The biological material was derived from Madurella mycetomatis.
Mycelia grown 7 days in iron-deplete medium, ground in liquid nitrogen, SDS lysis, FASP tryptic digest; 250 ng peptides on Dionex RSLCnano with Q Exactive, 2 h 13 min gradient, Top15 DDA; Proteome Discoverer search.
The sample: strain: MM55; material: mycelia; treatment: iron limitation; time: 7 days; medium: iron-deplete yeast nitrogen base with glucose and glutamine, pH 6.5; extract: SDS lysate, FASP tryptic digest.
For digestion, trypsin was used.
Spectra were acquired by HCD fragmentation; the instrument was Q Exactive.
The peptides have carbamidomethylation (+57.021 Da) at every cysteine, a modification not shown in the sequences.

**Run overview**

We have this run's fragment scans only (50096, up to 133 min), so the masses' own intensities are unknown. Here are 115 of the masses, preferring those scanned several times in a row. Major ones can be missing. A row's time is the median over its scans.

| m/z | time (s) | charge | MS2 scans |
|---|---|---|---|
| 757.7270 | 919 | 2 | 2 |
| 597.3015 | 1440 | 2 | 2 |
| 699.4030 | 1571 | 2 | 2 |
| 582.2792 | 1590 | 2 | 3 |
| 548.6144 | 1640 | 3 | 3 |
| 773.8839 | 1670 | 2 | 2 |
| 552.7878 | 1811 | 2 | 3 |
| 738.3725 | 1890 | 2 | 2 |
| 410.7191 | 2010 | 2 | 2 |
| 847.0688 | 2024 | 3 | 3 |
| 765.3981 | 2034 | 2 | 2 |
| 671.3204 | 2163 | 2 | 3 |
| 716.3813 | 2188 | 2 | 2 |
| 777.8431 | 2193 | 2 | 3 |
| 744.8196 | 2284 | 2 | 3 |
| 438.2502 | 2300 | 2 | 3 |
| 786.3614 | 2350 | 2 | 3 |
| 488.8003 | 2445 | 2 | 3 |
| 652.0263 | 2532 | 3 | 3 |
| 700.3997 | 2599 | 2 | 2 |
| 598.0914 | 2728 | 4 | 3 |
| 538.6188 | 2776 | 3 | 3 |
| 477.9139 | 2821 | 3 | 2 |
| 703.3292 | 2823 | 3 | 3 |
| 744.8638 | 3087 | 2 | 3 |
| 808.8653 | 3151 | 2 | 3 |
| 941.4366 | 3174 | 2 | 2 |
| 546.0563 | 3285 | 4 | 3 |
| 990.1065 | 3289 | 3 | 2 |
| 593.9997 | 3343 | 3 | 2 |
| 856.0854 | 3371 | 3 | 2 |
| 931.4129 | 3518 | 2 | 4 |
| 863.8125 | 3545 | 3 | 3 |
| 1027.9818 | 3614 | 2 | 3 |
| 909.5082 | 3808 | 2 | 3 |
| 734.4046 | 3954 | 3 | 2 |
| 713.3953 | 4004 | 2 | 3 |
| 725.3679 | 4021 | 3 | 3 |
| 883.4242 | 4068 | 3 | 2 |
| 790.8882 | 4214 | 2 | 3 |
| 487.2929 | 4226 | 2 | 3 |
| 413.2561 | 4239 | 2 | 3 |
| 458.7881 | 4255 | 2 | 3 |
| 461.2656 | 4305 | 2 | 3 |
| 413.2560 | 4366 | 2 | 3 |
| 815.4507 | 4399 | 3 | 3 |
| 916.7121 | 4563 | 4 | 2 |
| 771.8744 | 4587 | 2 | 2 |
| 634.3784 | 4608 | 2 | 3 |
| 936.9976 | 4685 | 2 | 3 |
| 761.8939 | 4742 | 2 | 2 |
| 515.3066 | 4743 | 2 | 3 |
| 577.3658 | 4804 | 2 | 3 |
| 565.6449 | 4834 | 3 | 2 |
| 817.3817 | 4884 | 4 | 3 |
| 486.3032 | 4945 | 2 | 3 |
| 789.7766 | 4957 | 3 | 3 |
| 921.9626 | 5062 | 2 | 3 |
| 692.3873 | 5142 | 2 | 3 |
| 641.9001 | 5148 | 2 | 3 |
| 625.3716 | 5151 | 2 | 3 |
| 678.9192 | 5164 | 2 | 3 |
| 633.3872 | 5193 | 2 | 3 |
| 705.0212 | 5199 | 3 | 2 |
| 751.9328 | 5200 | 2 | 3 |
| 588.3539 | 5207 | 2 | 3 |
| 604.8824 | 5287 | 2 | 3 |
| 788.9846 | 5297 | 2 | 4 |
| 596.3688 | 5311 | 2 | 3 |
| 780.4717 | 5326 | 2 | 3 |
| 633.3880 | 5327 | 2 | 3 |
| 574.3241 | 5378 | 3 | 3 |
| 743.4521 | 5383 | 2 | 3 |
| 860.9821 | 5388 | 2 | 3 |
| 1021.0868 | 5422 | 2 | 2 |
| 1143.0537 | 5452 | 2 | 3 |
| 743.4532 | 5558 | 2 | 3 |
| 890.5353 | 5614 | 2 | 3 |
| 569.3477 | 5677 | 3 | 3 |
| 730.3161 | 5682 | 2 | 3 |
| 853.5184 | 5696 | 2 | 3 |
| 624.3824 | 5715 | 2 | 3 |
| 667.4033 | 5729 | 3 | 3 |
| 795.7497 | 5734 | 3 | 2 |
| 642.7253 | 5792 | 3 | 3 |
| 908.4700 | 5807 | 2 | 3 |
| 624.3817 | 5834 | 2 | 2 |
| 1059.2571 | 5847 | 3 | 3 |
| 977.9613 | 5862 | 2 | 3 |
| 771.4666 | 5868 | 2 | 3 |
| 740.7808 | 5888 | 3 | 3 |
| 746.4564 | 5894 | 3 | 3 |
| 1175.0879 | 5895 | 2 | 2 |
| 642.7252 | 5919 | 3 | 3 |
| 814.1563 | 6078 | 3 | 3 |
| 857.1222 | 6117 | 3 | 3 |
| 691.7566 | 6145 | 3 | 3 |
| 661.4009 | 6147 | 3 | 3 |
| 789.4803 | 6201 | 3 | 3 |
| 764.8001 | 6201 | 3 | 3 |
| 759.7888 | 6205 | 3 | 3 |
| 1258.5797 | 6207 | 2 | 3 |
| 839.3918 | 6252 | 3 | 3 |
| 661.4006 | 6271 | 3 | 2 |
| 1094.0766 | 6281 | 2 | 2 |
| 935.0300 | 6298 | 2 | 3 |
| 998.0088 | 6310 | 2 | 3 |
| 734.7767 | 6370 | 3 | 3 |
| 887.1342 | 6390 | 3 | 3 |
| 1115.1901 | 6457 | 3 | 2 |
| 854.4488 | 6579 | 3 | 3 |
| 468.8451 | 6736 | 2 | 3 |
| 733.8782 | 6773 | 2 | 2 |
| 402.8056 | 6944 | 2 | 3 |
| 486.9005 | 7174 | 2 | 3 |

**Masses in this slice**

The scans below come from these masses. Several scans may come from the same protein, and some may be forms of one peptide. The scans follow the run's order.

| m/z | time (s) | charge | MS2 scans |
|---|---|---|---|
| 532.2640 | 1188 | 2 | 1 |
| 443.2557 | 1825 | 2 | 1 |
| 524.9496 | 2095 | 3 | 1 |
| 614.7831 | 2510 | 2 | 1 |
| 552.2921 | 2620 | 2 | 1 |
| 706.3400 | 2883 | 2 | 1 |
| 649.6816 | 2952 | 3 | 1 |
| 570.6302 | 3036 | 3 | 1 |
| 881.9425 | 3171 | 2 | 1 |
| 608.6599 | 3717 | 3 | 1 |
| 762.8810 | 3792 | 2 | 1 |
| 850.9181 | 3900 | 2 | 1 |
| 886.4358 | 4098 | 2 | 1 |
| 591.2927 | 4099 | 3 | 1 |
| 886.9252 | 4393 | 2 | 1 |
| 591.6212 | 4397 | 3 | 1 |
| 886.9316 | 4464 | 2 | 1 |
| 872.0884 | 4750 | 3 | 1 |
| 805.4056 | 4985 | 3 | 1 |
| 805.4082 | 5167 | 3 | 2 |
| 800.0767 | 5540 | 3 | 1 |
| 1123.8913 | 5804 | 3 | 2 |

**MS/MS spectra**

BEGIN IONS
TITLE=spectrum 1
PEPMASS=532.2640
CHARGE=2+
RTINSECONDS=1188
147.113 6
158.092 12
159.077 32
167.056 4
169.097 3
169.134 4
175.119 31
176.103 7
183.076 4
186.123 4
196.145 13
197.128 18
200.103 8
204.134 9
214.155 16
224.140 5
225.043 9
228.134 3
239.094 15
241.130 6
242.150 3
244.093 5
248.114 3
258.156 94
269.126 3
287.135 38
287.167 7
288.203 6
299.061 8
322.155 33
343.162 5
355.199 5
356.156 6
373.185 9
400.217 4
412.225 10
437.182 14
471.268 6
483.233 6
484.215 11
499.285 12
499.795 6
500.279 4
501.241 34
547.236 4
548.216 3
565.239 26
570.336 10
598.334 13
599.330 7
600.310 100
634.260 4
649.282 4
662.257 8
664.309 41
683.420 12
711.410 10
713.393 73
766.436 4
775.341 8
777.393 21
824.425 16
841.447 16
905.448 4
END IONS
Ion assignments: {"y_1-NH3": 158.092, "b_2": 159.077, "y_1": 175.119, "y_2-CH4SO": 258.156, "b_3-H2O": 269.126, "b_3": 287.135, "y_2": 322.155, "int(VQD)": 343.162, "y_3-CH4SO": 373.185, "b_4": 400.217, "y_3": 437.182, "b_5": 499.285, "y_4-CH4SO": 501.241, "y_4-NH3": 548.216, "y_4": 565.239, "y_5-CH4SO": 600.310, "y_5": 664.309, "y_6-CH4SO": 713.393, "y_6": 777.393, "y_7-CH4SO": 841.447, "y_7": 905.448}
Hits:
* SAQIVQDM[Oxidation]R	0.99
Source protein: Elongation factor 2 (MMYC01_204380, A0A175W8E2)

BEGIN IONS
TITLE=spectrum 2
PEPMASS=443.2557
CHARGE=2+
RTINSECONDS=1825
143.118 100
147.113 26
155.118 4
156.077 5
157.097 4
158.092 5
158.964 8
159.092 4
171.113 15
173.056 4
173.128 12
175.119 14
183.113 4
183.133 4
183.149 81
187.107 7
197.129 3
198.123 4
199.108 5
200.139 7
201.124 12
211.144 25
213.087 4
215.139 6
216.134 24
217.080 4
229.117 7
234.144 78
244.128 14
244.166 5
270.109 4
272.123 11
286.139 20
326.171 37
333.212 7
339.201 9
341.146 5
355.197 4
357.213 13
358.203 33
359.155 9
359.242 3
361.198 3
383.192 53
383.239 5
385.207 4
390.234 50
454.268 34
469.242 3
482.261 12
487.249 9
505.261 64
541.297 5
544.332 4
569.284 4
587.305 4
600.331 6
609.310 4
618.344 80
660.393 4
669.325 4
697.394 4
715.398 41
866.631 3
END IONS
Ion assignments: {"a_2": 143.118, "y_1": 147.113, "int(GV)": 157.097, "b_2": 171.113, "int(DG)": 173.056, "int(LP-CO)": 183.149, "y_4-NH3++": 187.107, "int(LD-CO)": 201.124, "int(LP)": 211.144, "y_2-H2O": 216.134, "int(LD)": 229.117, "y_2": 234.144, "y_5-H2O++": 244.128, "int(DGV)": 272.123, "int(LDG)": 286.139, "int(PLD)": 326.171, "y_3": 333.212, "y_7++": 358.203, "int(DGVS)": 359.155, "int(PLDG)": 383.192, "int(LDGV)": 385.207, "y_4": 390.234, "int(PLDGV)": 482.261, "y_5-H2O": 487.249, "y_5": 505.261, "y_6-H2O": 600.331, "y_6": 618.344, "y_7-H2O": 697.394, "y_7": 715.398}
Hits:
* GLPLDGVSK	0.99
Source protein: Elongation factor 2 (MMYC01_204380, A0A175W8E2)

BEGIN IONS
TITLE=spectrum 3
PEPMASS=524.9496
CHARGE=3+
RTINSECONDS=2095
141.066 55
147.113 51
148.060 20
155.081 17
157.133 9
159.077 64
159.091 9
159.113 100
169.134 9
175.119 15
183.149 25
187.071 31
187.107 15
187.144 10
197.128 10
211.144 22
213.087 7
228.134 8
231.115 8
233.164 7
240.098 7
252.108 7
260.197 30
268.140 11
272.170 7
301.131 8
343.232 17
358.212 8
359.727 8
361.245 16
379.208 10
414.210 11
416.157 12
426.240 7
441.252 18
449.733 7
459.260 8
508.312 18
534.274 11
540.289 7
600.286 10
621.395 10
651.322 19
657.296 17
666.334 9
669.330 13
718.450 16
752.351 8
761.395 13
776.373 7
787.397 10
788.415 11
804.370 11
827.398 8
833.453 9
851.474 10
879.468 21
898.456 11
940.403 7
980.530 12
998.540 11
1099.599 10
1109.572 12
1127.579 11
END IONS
Ion assignments: {"y_1": 147.113, "a_2": 159.077, "b_2": 187.071, "y_2": 260.197, "y_3-H2O": 343.232, "int(PLF)": 358.212, "y_6++": 359.727, "y_3": 361.245, "int(EQR)": 414.210, "int(TPLF)": 459.260, "y_4": 508.312, "y_5": 621.395, "y_6": 718.450}
Hits:
* GEEQRPGTPLFTIK	0.98
Source protein: Elongation factor 2 (MMYC01_204380, A0A175W8E2)

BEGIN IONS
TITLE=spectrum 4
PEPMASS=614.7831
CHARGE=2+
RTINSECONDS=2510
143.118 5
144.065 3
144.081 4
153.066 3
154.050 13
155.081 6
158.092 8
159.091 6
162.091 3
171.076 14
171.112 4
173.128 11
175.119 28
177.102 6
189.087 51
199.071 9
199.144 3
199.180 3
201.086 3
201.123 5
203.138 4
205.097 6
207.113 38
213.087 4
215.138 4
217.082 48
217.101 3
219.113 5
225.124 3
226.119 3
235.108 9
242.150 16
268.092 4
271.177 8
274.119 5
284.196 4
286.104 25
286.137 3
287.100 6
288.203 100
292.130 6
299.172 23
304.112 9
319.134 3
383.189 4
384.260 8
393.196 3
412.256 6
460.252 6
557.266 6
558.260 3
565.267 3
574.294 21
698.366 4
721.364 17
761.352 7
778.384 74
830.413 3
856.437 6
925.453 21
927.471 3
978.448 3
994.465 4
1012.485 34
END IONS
Ion assignments: {"y_1-NH3": 158.092, "y_1": 175.119, "int(FG-CO)": 177.102, "a_2": 189.087, "b_2-H2O": 199.071, "int(FG)": 205.097, "int(SF-CO)": 207.113, "b_2": 217.082, "int(SF)": 235.108, "y_2-NH3": 271.177, "int(SFG-H2O)": 274.119, "b_3-H2O": 286.104, "int(NGD)": 287.100, "y_2": 288.203, "int(SFG)": 292.130, "b_3": 304.112, "y_4": 460.252, "y_5-NH3": 557.266, "y_5": 574.294, "y_6": 721.364, "y_7-NH3": 761.352, "y_7": 778.384, "y_8": 925.453, "y_9-H2O": 994.465, "y_9": 1012.485}
Hits:
* SESFGFNGDLR	0.99
Source protein: Elongation factor 2 (MMYC01_204380, A0A175W8E2)

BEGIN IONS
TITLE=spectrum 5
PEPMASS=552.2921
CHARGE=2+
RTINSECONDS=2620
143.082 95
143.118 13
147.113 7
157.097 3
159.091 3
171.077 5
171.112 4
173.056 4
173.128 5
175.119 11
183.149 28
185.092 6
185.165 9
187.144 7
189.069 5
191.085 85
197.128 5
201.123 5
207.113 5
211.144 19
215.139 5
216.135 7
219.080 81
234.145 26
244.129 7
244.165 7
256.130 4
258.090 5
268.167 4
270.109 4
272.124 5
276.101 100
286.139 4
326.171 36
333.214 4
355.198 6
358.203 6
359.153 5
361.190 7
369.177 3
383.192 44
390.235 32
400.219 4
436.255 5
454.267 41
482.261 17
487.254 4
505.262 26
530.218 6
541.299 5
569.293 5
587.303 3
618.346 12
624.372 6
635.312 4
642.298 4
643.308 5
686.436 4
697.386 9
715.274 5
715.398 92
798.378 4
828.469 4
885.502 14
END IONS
Relative to scan 2, this peptide measures about 218.07 Da heavier. Recurring here: scan 2's y_1, y_2, y_3, y_4, y_5, y_6, y_7 and y_7++.
Ion assignments: {"int(GL-CO)": 143.118, "y_1": 147.113, "int(GV)": 157.097, "int(GL)": 171.112, "int(DG)": 173.056, "int(LP-CO)": 183.149, "int(MG)": 189.069, "a_2": 191.085, "int(LP)": 211.144, "y_2-H2O": 216.135, "b_2": 219.080, "y_2": 234.145, "y_5-H2O++": 244.129, "b_3-H2O": 258.090, "int(GLP)": 268.167, "int(DGV)": 272.124, "b_3": 276.101, "int(LDG)": 286.139, "int(PLD)": 326.171, "y_3": 333.214, "y_7++": 358.203, "int(DGVS)": 359.153, "int(PLDG)": 383.192, "y_4": 390.235, "int(PLDGV)": 482.261, "y_5-H2O": 487.254, "y_5": 505.262, "int(PLDGVS)": 569.293, "y_6": 618.346, "y_7-H2O": 697.386, "y_7": 715.398, "y_9": 885.502}
Hits:
* SMGLPLDGVSK	0.99
Source protein: Elongation factor 2 (MMYC01_204380, A0A175W8E2)

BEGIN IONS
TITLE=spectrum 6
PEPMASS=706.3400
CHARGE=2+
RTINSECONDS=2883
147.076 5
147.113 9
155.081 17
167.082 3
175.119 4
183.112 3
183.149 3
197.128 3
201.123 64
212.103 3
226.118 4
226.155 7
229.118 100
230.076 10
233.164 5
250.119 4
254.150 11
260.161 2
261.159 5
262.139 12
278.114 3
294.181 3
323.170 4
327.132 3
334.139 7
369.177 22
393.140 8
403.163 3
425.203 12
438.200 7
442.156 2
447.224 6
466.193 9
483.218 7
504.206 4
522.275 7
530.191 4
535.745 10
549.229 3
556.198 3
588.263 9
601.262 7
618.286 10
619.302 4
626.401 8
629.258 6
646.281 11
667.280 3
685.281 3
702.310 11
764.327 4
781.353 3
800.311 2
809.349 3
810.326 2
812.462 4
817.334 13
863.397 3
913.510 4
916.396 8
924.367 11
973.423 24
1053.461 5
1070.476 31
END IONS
Ion assignments: {"y_1": 147.113, "int(PG)": 155.081, "a_2": 201.123, "b_2": 229.118, "int(DN)": 230.076, "int(NY-CO)": 250.119, "int(PGV)": 254.150, "y_2": 262.139, "int(NY)": 278.114, "int(YY)": 327.132, "int(PGVD)": 369.177, "int(DNY)": 393.140, "y_3": 425.203, "int(PGVDN)": 483.218, "y_9++": 535.745, "int(DNYY)": 556.198, "y_4": 588.263, "int(PGVDNY)": 646.281, "y_5-NH3": 685.281, "y_5": 702.310, "y_6-NH3": 800.311, "y_6": 817.334, "y_7": 916.396, "y_8": 973.423, "y_9-NH3": 1053.461, "y_9": 1070.476}
Hits:
* VEIPGVDNYYDK	0.99
Source protein: Elongation factor 2 (MMYC01_204380, A0A175W8E2)

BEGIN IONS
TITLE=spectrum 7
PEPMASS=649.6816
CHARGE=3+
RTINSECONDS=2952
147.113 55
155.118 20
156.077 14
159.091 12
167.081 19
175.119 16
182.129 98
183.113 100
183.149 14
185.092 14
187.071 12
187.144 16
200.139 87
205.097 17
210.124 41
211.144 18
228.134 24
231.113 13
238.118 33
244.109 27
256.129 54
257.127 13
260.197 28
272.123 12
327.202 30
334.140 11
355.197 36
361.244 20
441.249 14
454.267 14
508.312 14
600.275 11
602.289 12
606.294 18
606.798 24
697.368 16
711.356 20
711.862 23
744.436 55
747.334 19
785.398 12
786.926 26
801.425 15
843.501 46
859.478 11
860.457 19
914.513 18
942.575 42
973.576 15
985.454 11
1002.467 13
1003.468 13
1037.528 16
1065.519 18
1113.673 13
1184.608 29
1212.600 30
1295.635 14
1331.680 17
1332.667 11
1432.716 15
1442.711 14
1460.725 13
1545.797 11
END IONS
Relative to scan 3, this peptide measures about 374.20 Da heavier. The peaks in common include scan 3's y_1, y_2, y_3 and y_4.
Ion assignments: {"y_1": 147.113, "a_2": 200.139, "b_2-H2O": 210.124, "b_2": 228.134, "int(PGT-H2O)": 238.118, "int(PGT)": 256.129, "y_2": 260.197, "int(FGE)": 334.140, "y_3": 361.244, "y_4": 508.312, "b_11-H2O++": 606.294, "b_11-H2O++ 13C": 606.798, "b_13-H2O++": 711.356, "b_13-H2O++ 13C": 711.862, "y_14++": 786.926, "y_15++": 860.457, "y_9": 973.576}
Hits:
* QVFGEEQRPGTPLFTIK	0.90
Source protein: Elongation factor 2 (MMYC01_204380, A0A175W8E2)

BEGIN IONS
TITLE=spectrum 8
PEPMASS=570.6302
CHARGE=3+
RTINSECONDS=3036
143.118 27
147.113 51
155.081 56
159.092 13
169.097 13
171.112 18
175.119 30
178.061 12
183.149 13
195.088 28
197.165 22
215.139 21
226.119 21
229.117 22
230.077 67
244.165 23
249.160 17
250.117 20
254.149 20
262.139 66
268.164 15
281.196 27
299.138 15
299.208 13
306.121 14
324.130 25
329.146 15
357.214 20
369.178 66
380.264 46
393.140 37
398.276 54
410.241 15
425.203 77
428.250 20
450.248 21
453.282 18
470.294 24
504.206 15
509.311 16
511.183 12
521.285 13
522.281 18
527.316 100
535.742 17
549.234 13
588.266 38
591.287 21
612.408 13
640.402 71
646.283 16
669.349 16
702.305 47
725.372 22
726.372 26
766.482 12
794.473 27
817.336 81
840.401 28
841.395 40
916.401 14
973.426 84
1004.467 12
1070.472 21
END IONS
Compared with scan 6, this peptide measures about 298.20 Da heavier. Recurring here: scan 6's y_3, y_4, y_5, y_6, y_7, y_8, y_9 and y_9++. Shifted by that mass: that scan's b_2 to 527.316 (b_5 here).
Ion assignments: {"a_2": 143.118, "y_1": 147.113, "int(PG)": 155.081, "b_2": 171.112, "int(VE)": 229.117, "int(DN)": 230.077, "int(PGV)": 254.149, "y_2": 262.139, "int(IPG)": 268.164, "b_3-H2O": 281.196, "b_3": 299.208, "int(VDN)": 329.146, "int(KVE)": 357.214, "int(PGVD)": 369.178, "b_4-H2O": 380.264, "int(DNY)": 393.140, "b_4": 398.276, "y_3": 425.203, "int(LKVE)": 470.294, "b_5-H2O": 509.311, "b_5": 527.316, "y_9++": 535.742, "y_4": 588.266, "a_6": 612.408, "b_6": 640.402, "int(PGVDNY)": 646.283, "y_5": 702.305, "a_8": 766.482, "b_8": 794.473, "y_6": 817.336, "y_7": 916.401, "y_8": 973.426, "y_9": 1070.472}
Hits:
* GLKVEIPGVDNYYDK	0.99
Source protein: Elongation factor 2 (MMYC01_204380, A0A175W8E2)

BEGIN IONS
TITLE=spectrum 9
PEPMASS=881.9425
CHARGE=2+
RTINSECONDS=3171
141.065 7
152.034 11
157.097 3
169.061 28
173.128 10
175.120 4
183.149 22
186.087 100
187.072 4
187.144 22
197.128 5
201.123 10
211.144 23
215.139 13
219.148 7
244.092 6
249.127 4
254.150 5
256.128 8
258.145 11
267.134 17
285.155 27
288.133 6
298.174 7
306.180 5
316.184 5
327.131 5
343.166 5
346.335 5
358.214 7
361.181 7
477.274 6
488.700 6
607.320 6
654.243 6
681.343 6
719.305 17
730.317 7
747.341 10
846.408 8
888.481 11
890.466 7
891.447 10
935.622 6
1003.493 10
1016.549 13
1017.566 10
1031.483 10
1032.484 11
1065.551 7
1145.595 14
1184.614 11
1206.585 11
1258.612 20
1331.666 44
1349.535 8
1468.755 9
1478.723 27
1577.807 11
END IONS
Ion assignments: {"b_2-NH3": 169.061, "int(PL-CO)": 183.149, "b_2": 186.087, "int(GE)": 187.072, "int(PL)": 211.144, "y_2-H2O": 249.127, "int(PGT)": 256.128, "y_2": 267.134, "b_3": 285.155, "int(PLF)": 358.214, "y_4": 477.274, "b_7-NH3": 730.317, "b_7": 747.341, "y_8": 888.481, "a_9": 1003.493, "y_9": 1016.549, "b_9": 1031.483, "b_9 13C": 1032.484, "y_10": 1145.595, "y_12": 1331.666, "y_13": 1478.723, "y_14": 1577.807}
Hits:
* GQVFGEEQRPGTPLFT	0.99
Source protein: Elongation factor 2 (MMYC01_204380, A0A175W8E2)

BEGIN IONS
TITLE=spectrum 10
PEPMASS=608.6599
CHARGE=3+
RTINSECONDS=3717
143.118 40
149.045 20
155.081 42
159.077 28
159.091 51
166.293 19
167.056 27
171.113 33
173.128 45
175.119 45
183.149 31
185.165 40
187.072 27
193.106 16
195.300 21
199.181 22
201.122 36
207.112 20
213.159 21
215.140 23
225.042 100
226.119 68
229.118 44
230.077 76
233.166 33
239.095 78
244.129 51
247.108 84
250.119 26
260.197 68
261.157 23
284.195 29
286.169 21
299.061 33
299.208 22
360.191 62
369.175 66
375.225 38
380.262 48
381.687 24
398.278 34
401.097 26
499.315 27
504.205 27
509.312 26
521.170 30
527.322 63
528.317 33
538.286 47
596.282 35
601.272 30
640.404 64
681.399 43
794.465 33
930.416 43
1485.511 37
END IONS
Ion assignments: {"a_2": 143.118, "b_2": 171.113, "y_2": 260.197, "b_3": 299.208, "int(PGVD)": 369.175, "y_3": 375.225, "b_4-H2O": 380.262, "b_4": 398.278, "b_5-H2O": 509.312, "b_5": 527.322, "y_4": 538.286, "b_6": 640.404, "b_8": 794.465, "y_7": 930.416}
Hits:
* GLKVEIPGVDNYYDKL at M+1	0.99
Source protein: Elongation factor 2 (MMYC01_204380, A0A175W8E2)

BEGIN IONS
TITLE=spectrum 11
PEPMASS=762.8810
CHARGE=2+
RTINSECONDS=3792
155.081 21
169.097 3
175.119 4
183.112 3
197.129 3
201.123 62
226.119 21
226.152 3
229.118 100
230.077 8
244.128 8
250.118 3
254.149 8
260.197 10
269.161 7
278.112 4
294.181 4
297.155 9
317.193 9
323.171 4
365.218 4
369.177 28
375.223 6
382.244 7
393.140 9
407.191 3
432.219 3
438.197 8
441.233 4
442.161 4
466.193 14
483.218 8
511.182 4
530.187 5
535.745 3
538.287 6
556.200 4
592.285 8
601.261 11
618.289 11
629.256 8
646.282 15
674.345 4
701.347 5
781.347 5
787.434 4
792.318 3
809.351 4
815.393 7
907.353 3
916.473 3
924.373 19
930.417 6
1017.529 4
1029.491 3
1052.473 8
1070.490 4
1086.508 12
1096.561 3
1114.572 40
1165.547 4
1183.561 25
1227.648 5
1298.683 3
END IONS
Relative to scan 6, the neutral mass is about 113.08 Da heavier. The peaks in common include that scan's b_2. Moved by the same mass: scan 6's y_1 to 260.197 (y_2 here), y_2 to 375.223 (y_3 here), y_3 to 538.287 (y_4 here), y_4 to 701.347 (y_5 here), y_5 to 815.393 (y_6 here).
Ion assignments: {"a_2": 201.123, "b_2": 229.118, "int(PGV)": 254.149, "y_2": 260.197, "int(PGVD)": 369.177, "y_3": 375.223, "int(DNY)": 393.140, "int(YDK)": 407.191, "int(YYD)": 442.161, "int(PGVDN)": 483.218, "y_4": 538.287, "int(DNYY)": 556.200, "y_10++": 592.285, "int(PGVDNY)": 646.282, "y_5": 701.347, "y_6": 815.393, "y_7": 930.417, "y_8": 1029.491, "y_9": 1086.508, "y_10-H2O": 1165.547, "y_10": 1183.561}
Hits:
* VEIPGVDNYYDKL	0.99
Source protein: Elongation factor 2 (MMYC01_204380, A0A175W8E2)

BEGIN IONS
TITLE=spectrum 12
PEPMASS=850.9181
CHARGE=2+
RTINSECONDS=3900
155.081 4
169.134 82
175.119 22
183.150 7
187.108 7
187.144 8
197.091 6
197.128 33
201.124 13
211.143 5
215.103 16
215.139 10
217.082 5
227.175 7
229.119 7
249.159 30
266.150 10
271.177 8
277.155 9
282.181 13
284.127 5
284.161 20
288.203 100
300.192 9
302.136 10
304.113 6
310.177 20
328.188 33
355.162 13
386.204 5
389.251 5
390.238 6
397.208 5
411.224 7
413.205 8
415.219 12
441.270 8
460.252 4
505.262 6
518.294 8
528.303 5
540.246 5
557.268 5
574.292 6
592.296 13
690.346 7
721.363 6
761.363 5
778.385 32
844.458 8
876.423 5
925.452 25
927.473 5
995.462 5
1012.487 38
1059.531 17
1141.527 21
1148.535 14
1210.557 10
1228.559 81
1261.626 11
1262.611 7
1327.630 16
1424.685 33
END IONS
Compared with scan 4, this peptide measures about 472.27 Da heavier. The peaks in common include that scan's y_1, y_2, y_4, y_5, y_6, y_7, y_8 and y_9.
Ion assignments: {"int(PV-CO)": 169.134, "y_1": 175.119, "int(LP-CO)": 183.150, "int(VS)": 187.108, "int(PV)": 197.128, "int(DL-CO)": 201.124, "int(LP)": 211.143, "int(SE)": 217.082, "int(DL)": 229.119, "a_2": 249.159, "int(PVS-H2O)": 266.150, "y_2-NH3": 271.177, "b_2": 277.155, "int(PVS)": 284.161, "y_2": 288.203, "int(SES)": 304.113, "y_3-NH3": 386.204, "int(PVSE)": 413.205, "y_4": 460.252, "y_5-NH3": 557.268, "y_5": 574.292, "y_6": 721.363, "y_7-NH3": 761.363, "y_7": 778.385, "y_8": 925.452, "y_9-NH3": 995.462, "y_9": 1012.487, "y_10": 1141.527, "y_11-H2O": 1210.557, "y_11": 1228.559, "y_12": 1327.630, "y_13": 1424.685}
Hits:
* YLPVSESFGFNGDLR	0.99
Source protein: Elongation factor 2 (MMYC01_204380, A0A175W8E2)

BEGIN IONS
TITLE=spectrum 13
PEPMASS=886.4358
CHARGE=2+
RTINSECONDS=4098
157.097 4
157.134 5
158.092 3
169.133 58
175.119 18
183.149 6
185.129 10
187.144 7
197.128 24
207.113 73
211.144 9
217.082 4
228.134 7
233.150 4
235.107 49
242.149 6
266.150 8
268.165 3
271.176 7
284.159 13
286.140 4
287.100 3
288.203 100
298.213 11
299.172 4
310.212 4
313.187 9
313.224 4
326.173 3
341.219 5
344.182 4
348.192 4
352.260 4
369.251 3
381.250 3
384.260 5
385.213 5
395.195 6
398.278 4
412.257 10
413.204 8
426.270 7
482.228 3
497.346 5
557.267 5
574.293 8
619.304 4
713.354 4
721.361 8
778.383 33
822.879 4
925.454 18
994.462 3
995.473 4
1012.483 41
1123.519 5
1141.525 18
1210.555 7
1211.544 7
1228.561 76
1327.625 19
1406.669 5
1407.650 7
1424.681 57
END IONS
Against scan 12, this peptide measures about 71.04 Da heavier. The peaks in common include scan 12's y_6, y_7, y_8, y_9, y_10, y_11, y_12 and y_13. Moved by the same mass: that scan's b_2 to 348.192 (b_3 here).
Ion assignments: {"y_1-NH3": 158.092, "int(PV-CO)": 169.133, "y_1": 175.119, "int(LP-CO)": 183.149, "int(PV)": 197.128, "a_2": 207.113, "int(LP)": 211.144, "int(SE)": 217.082, "b_2": 235.107, "int(PVS-H2O)": 266.150, "y_2-NH3": 271.176, "int(PVS)": 284.159, "int(GDL)": 286.140, "int(NGD)": 287.100, "y_2": 288.203, "int(LPV)": 310.212, "b_3": 348.192, "int(PVSE)": 413.204, "y_5-NH3": 557.267, "y_5": 574.293, "y_6": 721.361, "y_7": 778.383, "y_8": 925.454, "y_9": 1012.483, "y_10-H2O": 1123.519, "y_10": 1141.525, "y_11-H2O": 1210.555, "y_11": 1228.561, "y_12": 1327.625, "y_13-H2O": 1406.669, "y_13-NH3": 1407.650, "y_13": 1424.681}
Hits:
* AYLPVSESFGFNGDLR	0.99
Source protein: Elongation factor 2 (MMYC01_204380, A0A175W8E2)

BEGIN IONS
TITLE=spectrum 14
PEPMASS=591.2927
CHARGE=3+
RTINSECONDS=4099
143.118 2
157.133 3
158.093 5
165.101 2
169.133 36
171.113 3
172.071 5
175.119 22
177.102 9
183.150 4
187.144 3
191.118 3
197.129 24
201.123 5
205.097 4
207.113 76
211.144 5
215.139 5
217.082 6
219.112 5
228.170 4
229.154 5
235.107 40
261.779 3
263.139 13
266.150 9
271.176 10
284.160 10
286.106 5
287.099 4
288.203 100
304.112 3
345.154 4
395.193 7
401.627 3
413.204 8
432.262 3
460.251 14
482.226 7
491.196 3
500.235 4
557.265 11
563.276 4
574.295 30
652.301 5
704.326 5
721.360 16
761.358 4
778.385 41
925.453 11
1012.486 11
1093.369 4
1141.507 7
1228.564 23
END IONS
Same neutral mass as scan 13, in a different charge state and at about the same time. Recurring here: that scan's y_1, y_2, y_5, y_6, y_7, y_8, y_9 and y_11.
Ion assignments: {"y_1-NH3": 158.093, "int(PV-CO)": 169.133, "int(NG)": 172.071, "y_1": 175.119, "int(FG-CO)": 177.102, "int(LP-CO)": 183.150, "int(PV)": 197.129, "int(FG)": 205.097, "a_2": 207.113, "int(LP)": 211.144, "int(SE)": 217.082, "b_2": 235.107, "int(PVS-H2O)": 266.150, "y_2-NH3": 271.176, "int(PVS)": 284.160, "int(SES-H2O)": 286.106, "int(NGD)": 287.099, "y_2": 288.203, "int(SES)": 304.112, "int(PVSE)": 413.204, "y_4": 460.251, "int(PVSES)": 500.235, "y_5-NH3": 557.265, "y_5": 574.295, "y_6": 721.360, "y_7-NH3": 761.358, "y_7": 778.385, "y_8": 925.453, "y_9": 1012.486, "y_11": 1228.564}
Hits:
* AYLPVSESFGFNGDLR	0.99
Source protein: Elongation factor 2 (MMYC01_204380, A0A175W8E2)

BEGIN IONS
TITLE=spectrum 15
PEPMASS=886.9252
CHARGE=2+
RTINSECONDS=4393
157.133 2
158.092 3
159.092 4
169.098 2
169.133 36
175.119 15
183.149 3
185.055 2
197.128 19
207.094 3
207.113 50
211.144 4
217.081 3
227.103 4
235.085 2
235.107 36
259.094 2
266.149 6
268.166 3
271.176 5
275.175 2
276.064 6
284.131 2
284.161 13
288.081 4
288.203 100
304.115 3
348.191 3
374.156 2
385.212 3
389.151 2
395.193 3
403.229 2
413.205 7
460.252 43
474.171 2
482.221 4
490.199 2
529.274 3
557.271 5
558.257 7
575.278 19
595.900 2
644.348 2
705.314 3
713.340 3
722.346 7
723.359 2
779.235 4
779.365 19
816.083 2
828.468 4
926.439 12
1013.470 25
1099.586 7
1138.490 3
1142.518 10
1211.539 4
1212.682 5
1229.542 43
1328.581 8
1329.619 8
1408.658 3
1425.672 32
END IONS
Relative to scan 13, this peptide measures about 0.98 Da heavier. The peaks in common include that scan's b_2, b_3, y_1 and y_2. Moved by the same mass: scan 13's y_5 to 575.278, y_6 to 722.346, y_7 to 779.365, y_8 to 926.439, y_9 to 1013.470.
Ion assignments: {"y_1-NH3": 158.092, "int(PV-CO)": 169.133, "y_1": 175.119, "int(LP-CO)": 183.149, "int(PV)": 197.128, "a_2": 207.113, "int(LP)": 211.144, "int(SE)": 217.081, "b_2": 235.107, "int(PVS-H2O)": 266.149, "y_2-NH3": 271.176, "int(PVS)": 284.161, "int(N[Deamidated]GD)": 288.081, "y_2": 288.203, "int(SES)": 304.115, "b_3": 348.191, "y_3": 403.229, "int(PVSE)": 413.205, "y_4": 460.252, "y_5-H2O": 557.271, "y_5-NH3": 558.257, "y_5": 575.278, "y_6-NH3": 705.314, "y_13++": 713.340, "y_6": 722.346, "y_7": 779.365, "y_8": 926.439, "y_9": 1013.470, "y_10": 1142.518, "y_11-H2O": 1211.539, "y_11": 1229.542, "y_13": 1425.672}
Hits:
* AYLPVSESFGFN[Deamidated]GDLR	0.99
Source protein: Elongation factor 2 (MMYC01_204380, A0A175W8E2)

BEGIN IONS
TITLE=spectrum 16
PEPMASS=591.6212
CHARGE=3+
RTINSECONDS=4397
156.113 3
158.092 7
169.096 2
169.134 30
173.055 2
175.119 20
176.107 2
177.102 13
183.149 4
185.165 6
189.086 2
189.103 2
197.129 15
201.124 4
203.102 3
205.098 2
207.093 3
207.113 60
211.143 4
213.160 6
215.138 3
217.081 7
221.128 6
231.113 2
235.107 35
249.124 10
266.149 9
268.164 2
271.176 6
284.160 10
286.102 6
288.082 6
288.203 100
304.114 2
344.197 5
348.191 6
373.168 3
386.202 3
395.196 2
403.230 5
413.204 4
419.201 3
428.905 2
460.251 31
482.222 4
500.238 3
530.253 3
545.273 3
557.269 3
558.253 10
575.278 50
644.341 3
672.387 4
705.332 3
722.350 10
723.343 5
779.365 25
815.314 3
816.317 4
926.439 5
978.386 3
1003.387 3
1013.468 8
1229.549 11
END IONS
The same neutral mass as scan 15, at another charge and at about the same time. Recurring here: scan 15's y_3, y_4, y_5, y_6, y_7, y_8, y_9 and y_11.
Ion assignments: {"y_1-NH3": 158.092, "int(PV-CO)": 169.134, "int(N[Deamidated]G)": 173.055, "y_1": 175.119, "int(FG-CO)": 177.102, "int(LP-CO)": 183.149, "int(SE-CO)": 189.086, "int(PV)": 197.129, "int(FG)": 205.098, "a_2": 207.113, "int(LP)": 211.143, "int(SE)": 217.081, "b_2": 235.107, "int(PVS-H2O)": 266.149, "y_2-NH3": 271.176, "int(PVS)": 284.160, "int(SES-H2O)": 286.102, "int(N[Deamidated]GD)": 288.082, "y_2": 288.203, "int(SES)": 304.114, "b_3": 348.191, "y_3-NH3": 386.202, "y_3": 403.230, "int(PVSE)": 413.204, "y_4": 460.251, "int(PVSES)": 500.238, "y_5-H2O": 557.269, "y_5-NH3": 558.253, "y_5": 575.278, "y_6": 722.350, "y_7": 779.365, "y_8": 926.439, "y_9": 1013.468, "y_11": 1229.549}
Hits:
* AYLPVSESFGFN[Deamidated]GDLR	0.99
Source protein: Elongation factor 2 (MMYC01_204380, A0A175W8E2)

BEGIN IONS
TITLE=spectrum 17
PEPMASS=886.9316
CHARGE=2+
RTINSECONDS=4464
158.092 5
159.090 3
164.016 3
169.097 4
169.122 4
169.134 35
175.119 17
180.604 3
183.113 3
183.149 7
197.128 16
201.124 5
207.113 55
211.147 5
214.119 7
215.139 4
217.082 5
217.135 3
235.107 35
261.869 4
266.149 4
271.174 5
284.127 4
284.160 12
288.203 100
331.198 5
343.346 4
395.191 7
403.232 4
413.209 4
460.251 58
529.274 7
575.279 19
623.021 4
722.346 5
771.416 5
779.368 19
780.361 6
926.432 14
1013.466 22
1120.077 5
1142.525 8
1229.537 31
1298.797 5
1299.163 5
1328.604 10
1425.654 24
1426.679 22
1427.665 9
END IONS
Same neutral mass as scan 16, in a different charge state. The peaks in common include that scan's y_3, y_4, y_5, y_6, y_7, y_8, y_9 and y_11.
Ion assignments: {"y_1-NH3": 158.092, "int(PV-CO)": 169.134, "y_1": 175.119, "int(PV)": 197.128, "a_2": 207.113, "int(SE)": 217.082, "b_2": 235.107, "int(PVS-H2O)": 266.149, "y_2-NH3": 271.174, "int(PVS)": 284.160, "y_2": 288.203, "y_3": 403.232, "y_4": 460.251, "y_5": 575.279, "y_6": 722.346, "y_7": 779.368, "y_8": 926.432, "y_9": 1013.466, "y_11": 1229.537, "y_12": 1328.604, "y_13": 1425.654}
Hits:
* AYLPVSESFGFN[Deamidated]GDLR	0.99
Source protein: Elongation factor 2 (MMYC01_204380, A0A175W8E2)

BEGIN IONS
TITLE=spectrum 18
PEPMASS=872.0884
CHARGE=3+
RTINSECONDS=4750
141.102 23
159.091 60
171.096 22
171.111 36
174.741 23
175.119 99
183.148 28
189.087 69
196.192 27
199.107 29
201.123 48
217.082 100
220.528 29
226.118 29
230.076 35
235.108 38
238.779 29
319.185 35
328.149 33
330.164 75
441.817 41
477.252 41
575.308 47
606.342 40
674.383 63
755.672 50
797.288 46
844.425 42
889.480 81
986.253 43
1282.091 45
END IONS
Ion assignments: -
Hits: unknown

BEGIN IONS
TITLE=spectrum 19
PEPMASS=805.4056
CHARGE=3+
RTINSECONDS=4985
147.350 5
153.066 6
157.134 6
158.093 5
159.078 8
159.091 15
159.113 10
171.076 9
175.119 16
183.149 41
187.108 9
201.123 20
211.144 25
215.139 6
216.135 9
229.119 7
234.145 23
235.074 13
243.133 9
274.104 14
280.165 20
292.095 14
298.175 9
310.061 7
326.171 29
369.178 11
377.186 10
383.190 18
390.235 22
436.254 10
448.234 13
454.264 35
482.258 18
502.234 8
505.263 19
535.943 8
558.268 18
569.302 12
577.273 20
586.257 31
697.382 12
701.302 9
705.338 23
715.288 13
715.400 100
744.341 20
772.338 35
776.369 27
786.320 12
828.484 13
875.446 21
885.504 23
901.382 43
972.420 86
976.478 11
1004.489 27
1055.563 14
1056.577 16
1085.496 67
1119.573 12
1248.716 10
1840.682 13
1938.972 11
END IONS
Compared with scan 5, this peptide measures about 1310.63 Da heavier. Recurring here: scan 5's y_2, y_4, y_5, y_7 and y_9.
Ion assignments: {"W immonium": 159.091, "a_2": 159.113, "int(LP-CO)": 183.149, "b_2": 187.108, "int(LS)": 201.123, "int(LP)": 211.144, "y_2-H2O": 216.135, "int(LD)": 229.119, "y_2": 234.145, "int(SM[Oxidation])": 235.074, "int(PLS-H2O)": 280.165, "int(SM[Oxidation]G)": 292.095, "int(PLS)": 298.175, "int(PLD)": 326.171, "int(PLDG)": 383.190, "y_4": 390.235, "int(PLDGV)": 482.258, "int(PLSM[Oxidation]G)": 502.234, "y_5": 505.263, "a_5": 558.268, "b_5": 586.257, "y_7-H2O": 697.382, "y_7": 715.400, "b_6": 772.338, "y_8": 828.484, "y_9": 885.504, "b_7": 901.382, "b_8": 972.420, "b_9": 1085.496, "y_11": 1119.573}
Hits:
* SVFDHWEALPLSM[Oxidation]GLPLDGVSK	0.99
Source protein: Elongation factor 2 (MMYC01_204380, A0A175W8E2)

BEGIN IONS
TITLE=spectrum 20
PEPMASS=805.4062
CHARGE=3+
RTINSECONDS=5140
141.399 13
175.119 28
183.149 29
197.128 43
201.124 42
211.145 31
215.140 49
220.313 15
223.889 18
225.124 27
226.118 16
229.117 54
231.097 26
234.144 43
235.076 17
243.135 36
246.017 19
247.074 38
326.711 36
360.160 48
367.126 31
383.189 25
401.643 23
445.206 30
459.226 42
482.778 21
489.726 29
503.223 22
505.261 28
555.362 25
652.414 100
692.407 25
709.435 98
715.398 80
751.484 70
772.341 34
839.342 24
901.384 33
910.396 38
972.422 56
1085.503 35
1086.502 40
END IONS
The same precursor as scan 19, but 3 min later. Shared peaks include scan 19's b_6, b_7, b_8, b_9, y_2, y_5 and y_7.
Ion assignments: {"y_2": 234.144, "int(PLDG)": 383.189, "y_5": 505.261, "y_7": 715.398, "b_6": 772.341, "b_7": 901.384, "b_8": 972.422, "b_9": 1085.503, "b_9 13C": 1086.502}
Hits:
* SVFDHWEALPLSM[Oxidation]GLPLDGVSK	0.90
Source protein: Elongation factor 2 (MMYC01_204380, A0A175W8E2)

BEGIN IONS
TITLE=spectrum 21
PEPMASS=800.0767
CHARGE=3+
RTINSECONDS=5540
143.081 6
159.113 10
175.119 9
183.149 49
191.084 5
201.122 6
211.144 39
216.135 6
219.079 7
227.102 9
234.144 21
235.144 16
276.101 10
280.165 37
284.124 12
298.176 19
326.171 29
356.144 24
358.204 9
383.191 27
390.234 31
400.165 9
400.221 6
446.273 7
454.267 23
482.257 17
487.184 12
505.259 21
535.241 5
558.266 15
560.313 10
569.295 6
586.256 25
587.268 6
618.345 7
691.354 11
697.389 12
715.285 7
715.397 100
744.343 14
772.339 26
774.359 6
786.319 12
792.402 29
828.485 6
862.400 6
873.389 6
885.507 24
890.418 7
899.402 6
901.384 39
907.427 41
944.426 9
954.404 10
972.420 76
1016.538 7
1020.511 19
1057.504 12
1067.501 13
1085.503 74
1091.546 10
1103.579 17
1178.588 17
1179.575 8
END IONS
Relative to scan 19, this peptide measures about 15.99 Da lighter. Recurring here: that scan's b_8, b_9, y_2, y_4, y_5, y_7, y_8 and y_9. Moved by the same mass: that scan's y_11 to 1103.579.
Ion assignments: {"a_2": 159.113, "int(LP-CO)": 183.149, "int(SM-CO)": 191.084, "int(LS)": 201.122, "int(LP)": 211.144, "y_2-H2O": 216.135, "int(SM)": 219.079, "y_2": 234.144, "int(SMG)": 276.101, "int(PLS-H2O)": 280.165, "int(PLS)": 298.176, "int(PLD)": 326.171, "y_7++": 358.204, "int(PLDG)": 383.191, "y_4": 390.234, "int(PLDGV)": 482.257, "y_5": 505.259, "a_5": 558.266, "int(PLDGVS)": 569.295, "b_5": 586.256, "y_6": 618.345, "y_7-H2O": 697.389, "y_7": 715.397, "a_6": 744.343, "b_6": 772.339, "y_8": 828.485, "a_7": 873.389, "y_9": 885.507, "b_7": 901.384, "a_8": 944.426, "b_8-H2O": 954.404, "b_8": 972.420, "y_10": 1016.538, "a_9": 1057.504, "b_9-H2O": 1067.501, "b_9": 1085.503, "y_11": 1103.579}
Hits:
* SVFDHWEALPLSMGLPLDGVSK	0.99
Source protein: Elongation factor 2 (MMYC01_204380, A0A175W8E2)

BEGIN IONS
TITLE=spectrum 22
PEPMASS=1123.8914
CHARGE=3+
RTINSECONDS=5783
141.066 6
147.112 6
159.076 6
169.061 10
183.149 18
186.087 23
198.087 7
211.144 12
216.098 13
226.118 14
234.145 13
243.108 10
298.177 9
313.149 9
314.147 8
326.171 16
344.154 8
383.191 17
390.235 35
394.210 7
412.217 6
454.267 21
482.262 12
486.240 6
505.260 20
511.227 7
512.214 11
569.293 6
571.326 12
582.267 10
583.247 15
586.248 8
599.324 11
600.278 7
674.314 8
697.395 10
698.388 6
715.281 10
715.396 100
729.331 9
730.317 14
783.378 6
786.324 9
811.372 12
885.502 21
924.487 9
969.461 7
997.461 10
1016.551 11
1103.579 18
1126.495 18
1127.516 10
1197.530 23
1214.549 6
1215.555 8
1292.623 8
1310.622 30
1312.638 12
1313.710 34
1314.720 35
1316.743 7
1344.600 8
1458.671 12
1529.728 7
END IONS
Compared with scan 21, the neutral mass is about 971.44 Da heavier. The peaks in common include that scan's y_2, y_4, y_5, y_7, y_9, y_10 and y_11.
Ion assignments: {"int(TG-H2O)": 141.066, "y_1": 147.112, "int(TG)": 159.076, "b_2-NH3": 169.061, "int(LP-CO)": 183.149, "b_2": 186.087, "int(NT-H2O)": 198.087, "int(LP)": 211.144, "int(NT)": 216.098, "int(PQ)": 226.118, "y_2": 234.145, "int(GGQ)": 243.108, "int(PLS)": 298.177, "int(PQS)": 313.149, "int(GGQA)": 314.147, "int(PLD)": 326.171, "b_4": 344.154, "int(PLDG)": 383.191, "y_4": 390.235, "int(PQSV)": 412.217, "int(PLDGV)": 482.262, "int(PLSMG)": 486.240, "y_5": 505.260, "b_6-H2O": 511.227, "b_6-NH3": 512.214, "int(PLDGVS)": 569.293, "b_7-H2O": 582.267, "b_7-NH3": 583.247, "int(PLSMGL)": 599.324, "b_7": 600.278, "int(PQSVFD)": 674.314, "y_7-H2O": 697.395, "y_7": 715.396, "b_8-H2O": 729.331, "b_8-NH3": 730.317, "y_9": 885.502, "y_10": 1016.551, "y_11": 1103.579, "y_13": 1313.710, "y_13 13C": 1314.720}
Hits:
* ANTGGQAFPQSVFDHWEALPLSMGLPLDGVSK	0.90
Source protein: Elongation factor 2 (MMYC01_204380, A0A175W8E2)

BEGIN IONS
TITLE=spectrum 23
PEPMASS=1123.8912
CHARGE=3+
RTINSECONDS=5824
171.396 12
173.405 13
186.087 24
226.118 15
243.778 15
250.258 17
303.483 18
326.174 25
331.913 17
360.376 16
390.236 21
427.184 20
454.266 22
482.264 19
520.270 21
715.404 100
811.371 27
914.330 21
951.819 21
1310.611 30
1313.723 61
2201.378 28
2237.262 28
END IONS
Same precursor as scan 22. Shared peaks include that scan's b_2, y_4, y_7 and y_13.
Ion assignments: {"b_2": 186.087, "int(PLD)": 326.174, "y_4": 390.236, "int(PLDGV)": 482.264, "y_7": 715.404, "y_13": 1313.723}
Hits:
* ANTGGQAFPQSVFDHWEALPLSMGLPLDGVSK	0.60
Source protein: Elongation factor 2 (MMYC01_204380, A0A175W8E2), if the peptide is right

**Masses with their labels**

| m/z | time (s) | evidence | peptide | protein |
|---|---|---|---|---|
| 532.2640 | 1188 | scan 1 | SAQIVQDM[Oxidation]R | Elongation factor 2 (A0A175W8E2) |
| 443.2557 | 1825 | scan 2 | GLPLDGVSK | Elongation factor 2 (A0A175W8E2) |
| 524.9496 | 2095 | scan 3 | GEEQRPGTPLFTIK | Elongation factor 2 (A0A175W8E2) |
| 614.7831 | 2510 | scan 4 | SESFGFNGDLR | Elongation factor 2 (A0A175W8E2) |
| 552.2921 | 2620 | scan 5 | SMGLPLDGVSK | Elongation factor 2 (A0A175W8E2) |
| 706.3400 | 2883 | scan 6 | VEIPGVDNYYDK | Elongation factor 2 (A0A175W8E2) |
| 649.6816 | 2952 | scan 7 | QVFGEEQRPGTPLFTIK | Elongation factor 2 (A0A175W8E2) |
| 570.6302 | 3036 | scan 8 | GLKVEIPGVDNYYDK | Elongation factor 2 (A0A175W8E2) |
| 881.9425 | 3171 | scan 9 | GQVFGEEQRPGTPLFT | Elongation factor 2 (A0A175W8E2) |
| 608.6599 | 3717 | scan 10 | GLKVEIPGVDNYYDKL at M+1 | Elongation factor 2 (A0A175W8E2) |
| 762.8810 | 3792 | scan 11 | VEIPGVDNYYDKL | Elongation factor 2 (A0A175W8E2) |
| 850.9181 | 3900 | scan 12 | YLPVSESFGFNGDLR | Elongation factor 2 (A0A175W8E2) |
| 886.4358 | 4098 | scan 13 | AYLPVSESFGFNGDLR | Elongation factor 2 (A0A175W8E2) |
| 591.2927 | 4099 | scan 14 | AYLPVSESFGFNGDLR | Elongation factor 2 (A0A175W8E2) |
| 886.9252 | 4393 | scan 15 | AYLPVSESFGFN[Deamidated]GDLR | Elongation factor 2 (A0A175W8E2) |
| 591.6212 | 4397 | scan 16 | AYLPVSESFGFN[Deamidated]GDLR | Elongation factor 2 (A0A175W8E2) |
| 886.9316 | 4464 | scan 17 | AYLPVSESFGFN[Deamidated]GDLR | Elongation factor 2 (A0A175W8E2) |
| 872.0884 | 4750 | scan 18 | unknown | - |
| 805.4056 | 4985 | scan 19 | SVFDHWEALPLSM[Oxidation]GLPLDGVSK | Elongation factor 2 (A0A175W8E2) |
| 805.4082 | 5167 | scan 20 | SVFDHWEALPLSM[Oxidation]GLPLDGVSK | Elongation factor 2 (A0A175W8E2) |
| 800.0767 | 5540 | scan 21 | SVFDHWEALPLSMGLPLDGVSK | Elongation factor 2 (A0A175W8E2) |
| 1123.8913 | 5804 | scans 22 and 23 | ANTGGQAFPQSVFDHWEALPLSMGLPLDGVSK | Elongation factor 2 (A0A175W8E2) |

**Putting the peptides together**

- Scans 1, 2, 3, 4, 5, 6, 7, 8, 9, 10, 11, 12, 13, 14, 15, 16, 17, 19, 20, 21 and 22: 15 peptides of Elongation factor 2 (MMYC01_204380, A0A175W8E2). These scans cover residues 753-827 and 831-846 of its 846 residues. Scan 23 may belong here too.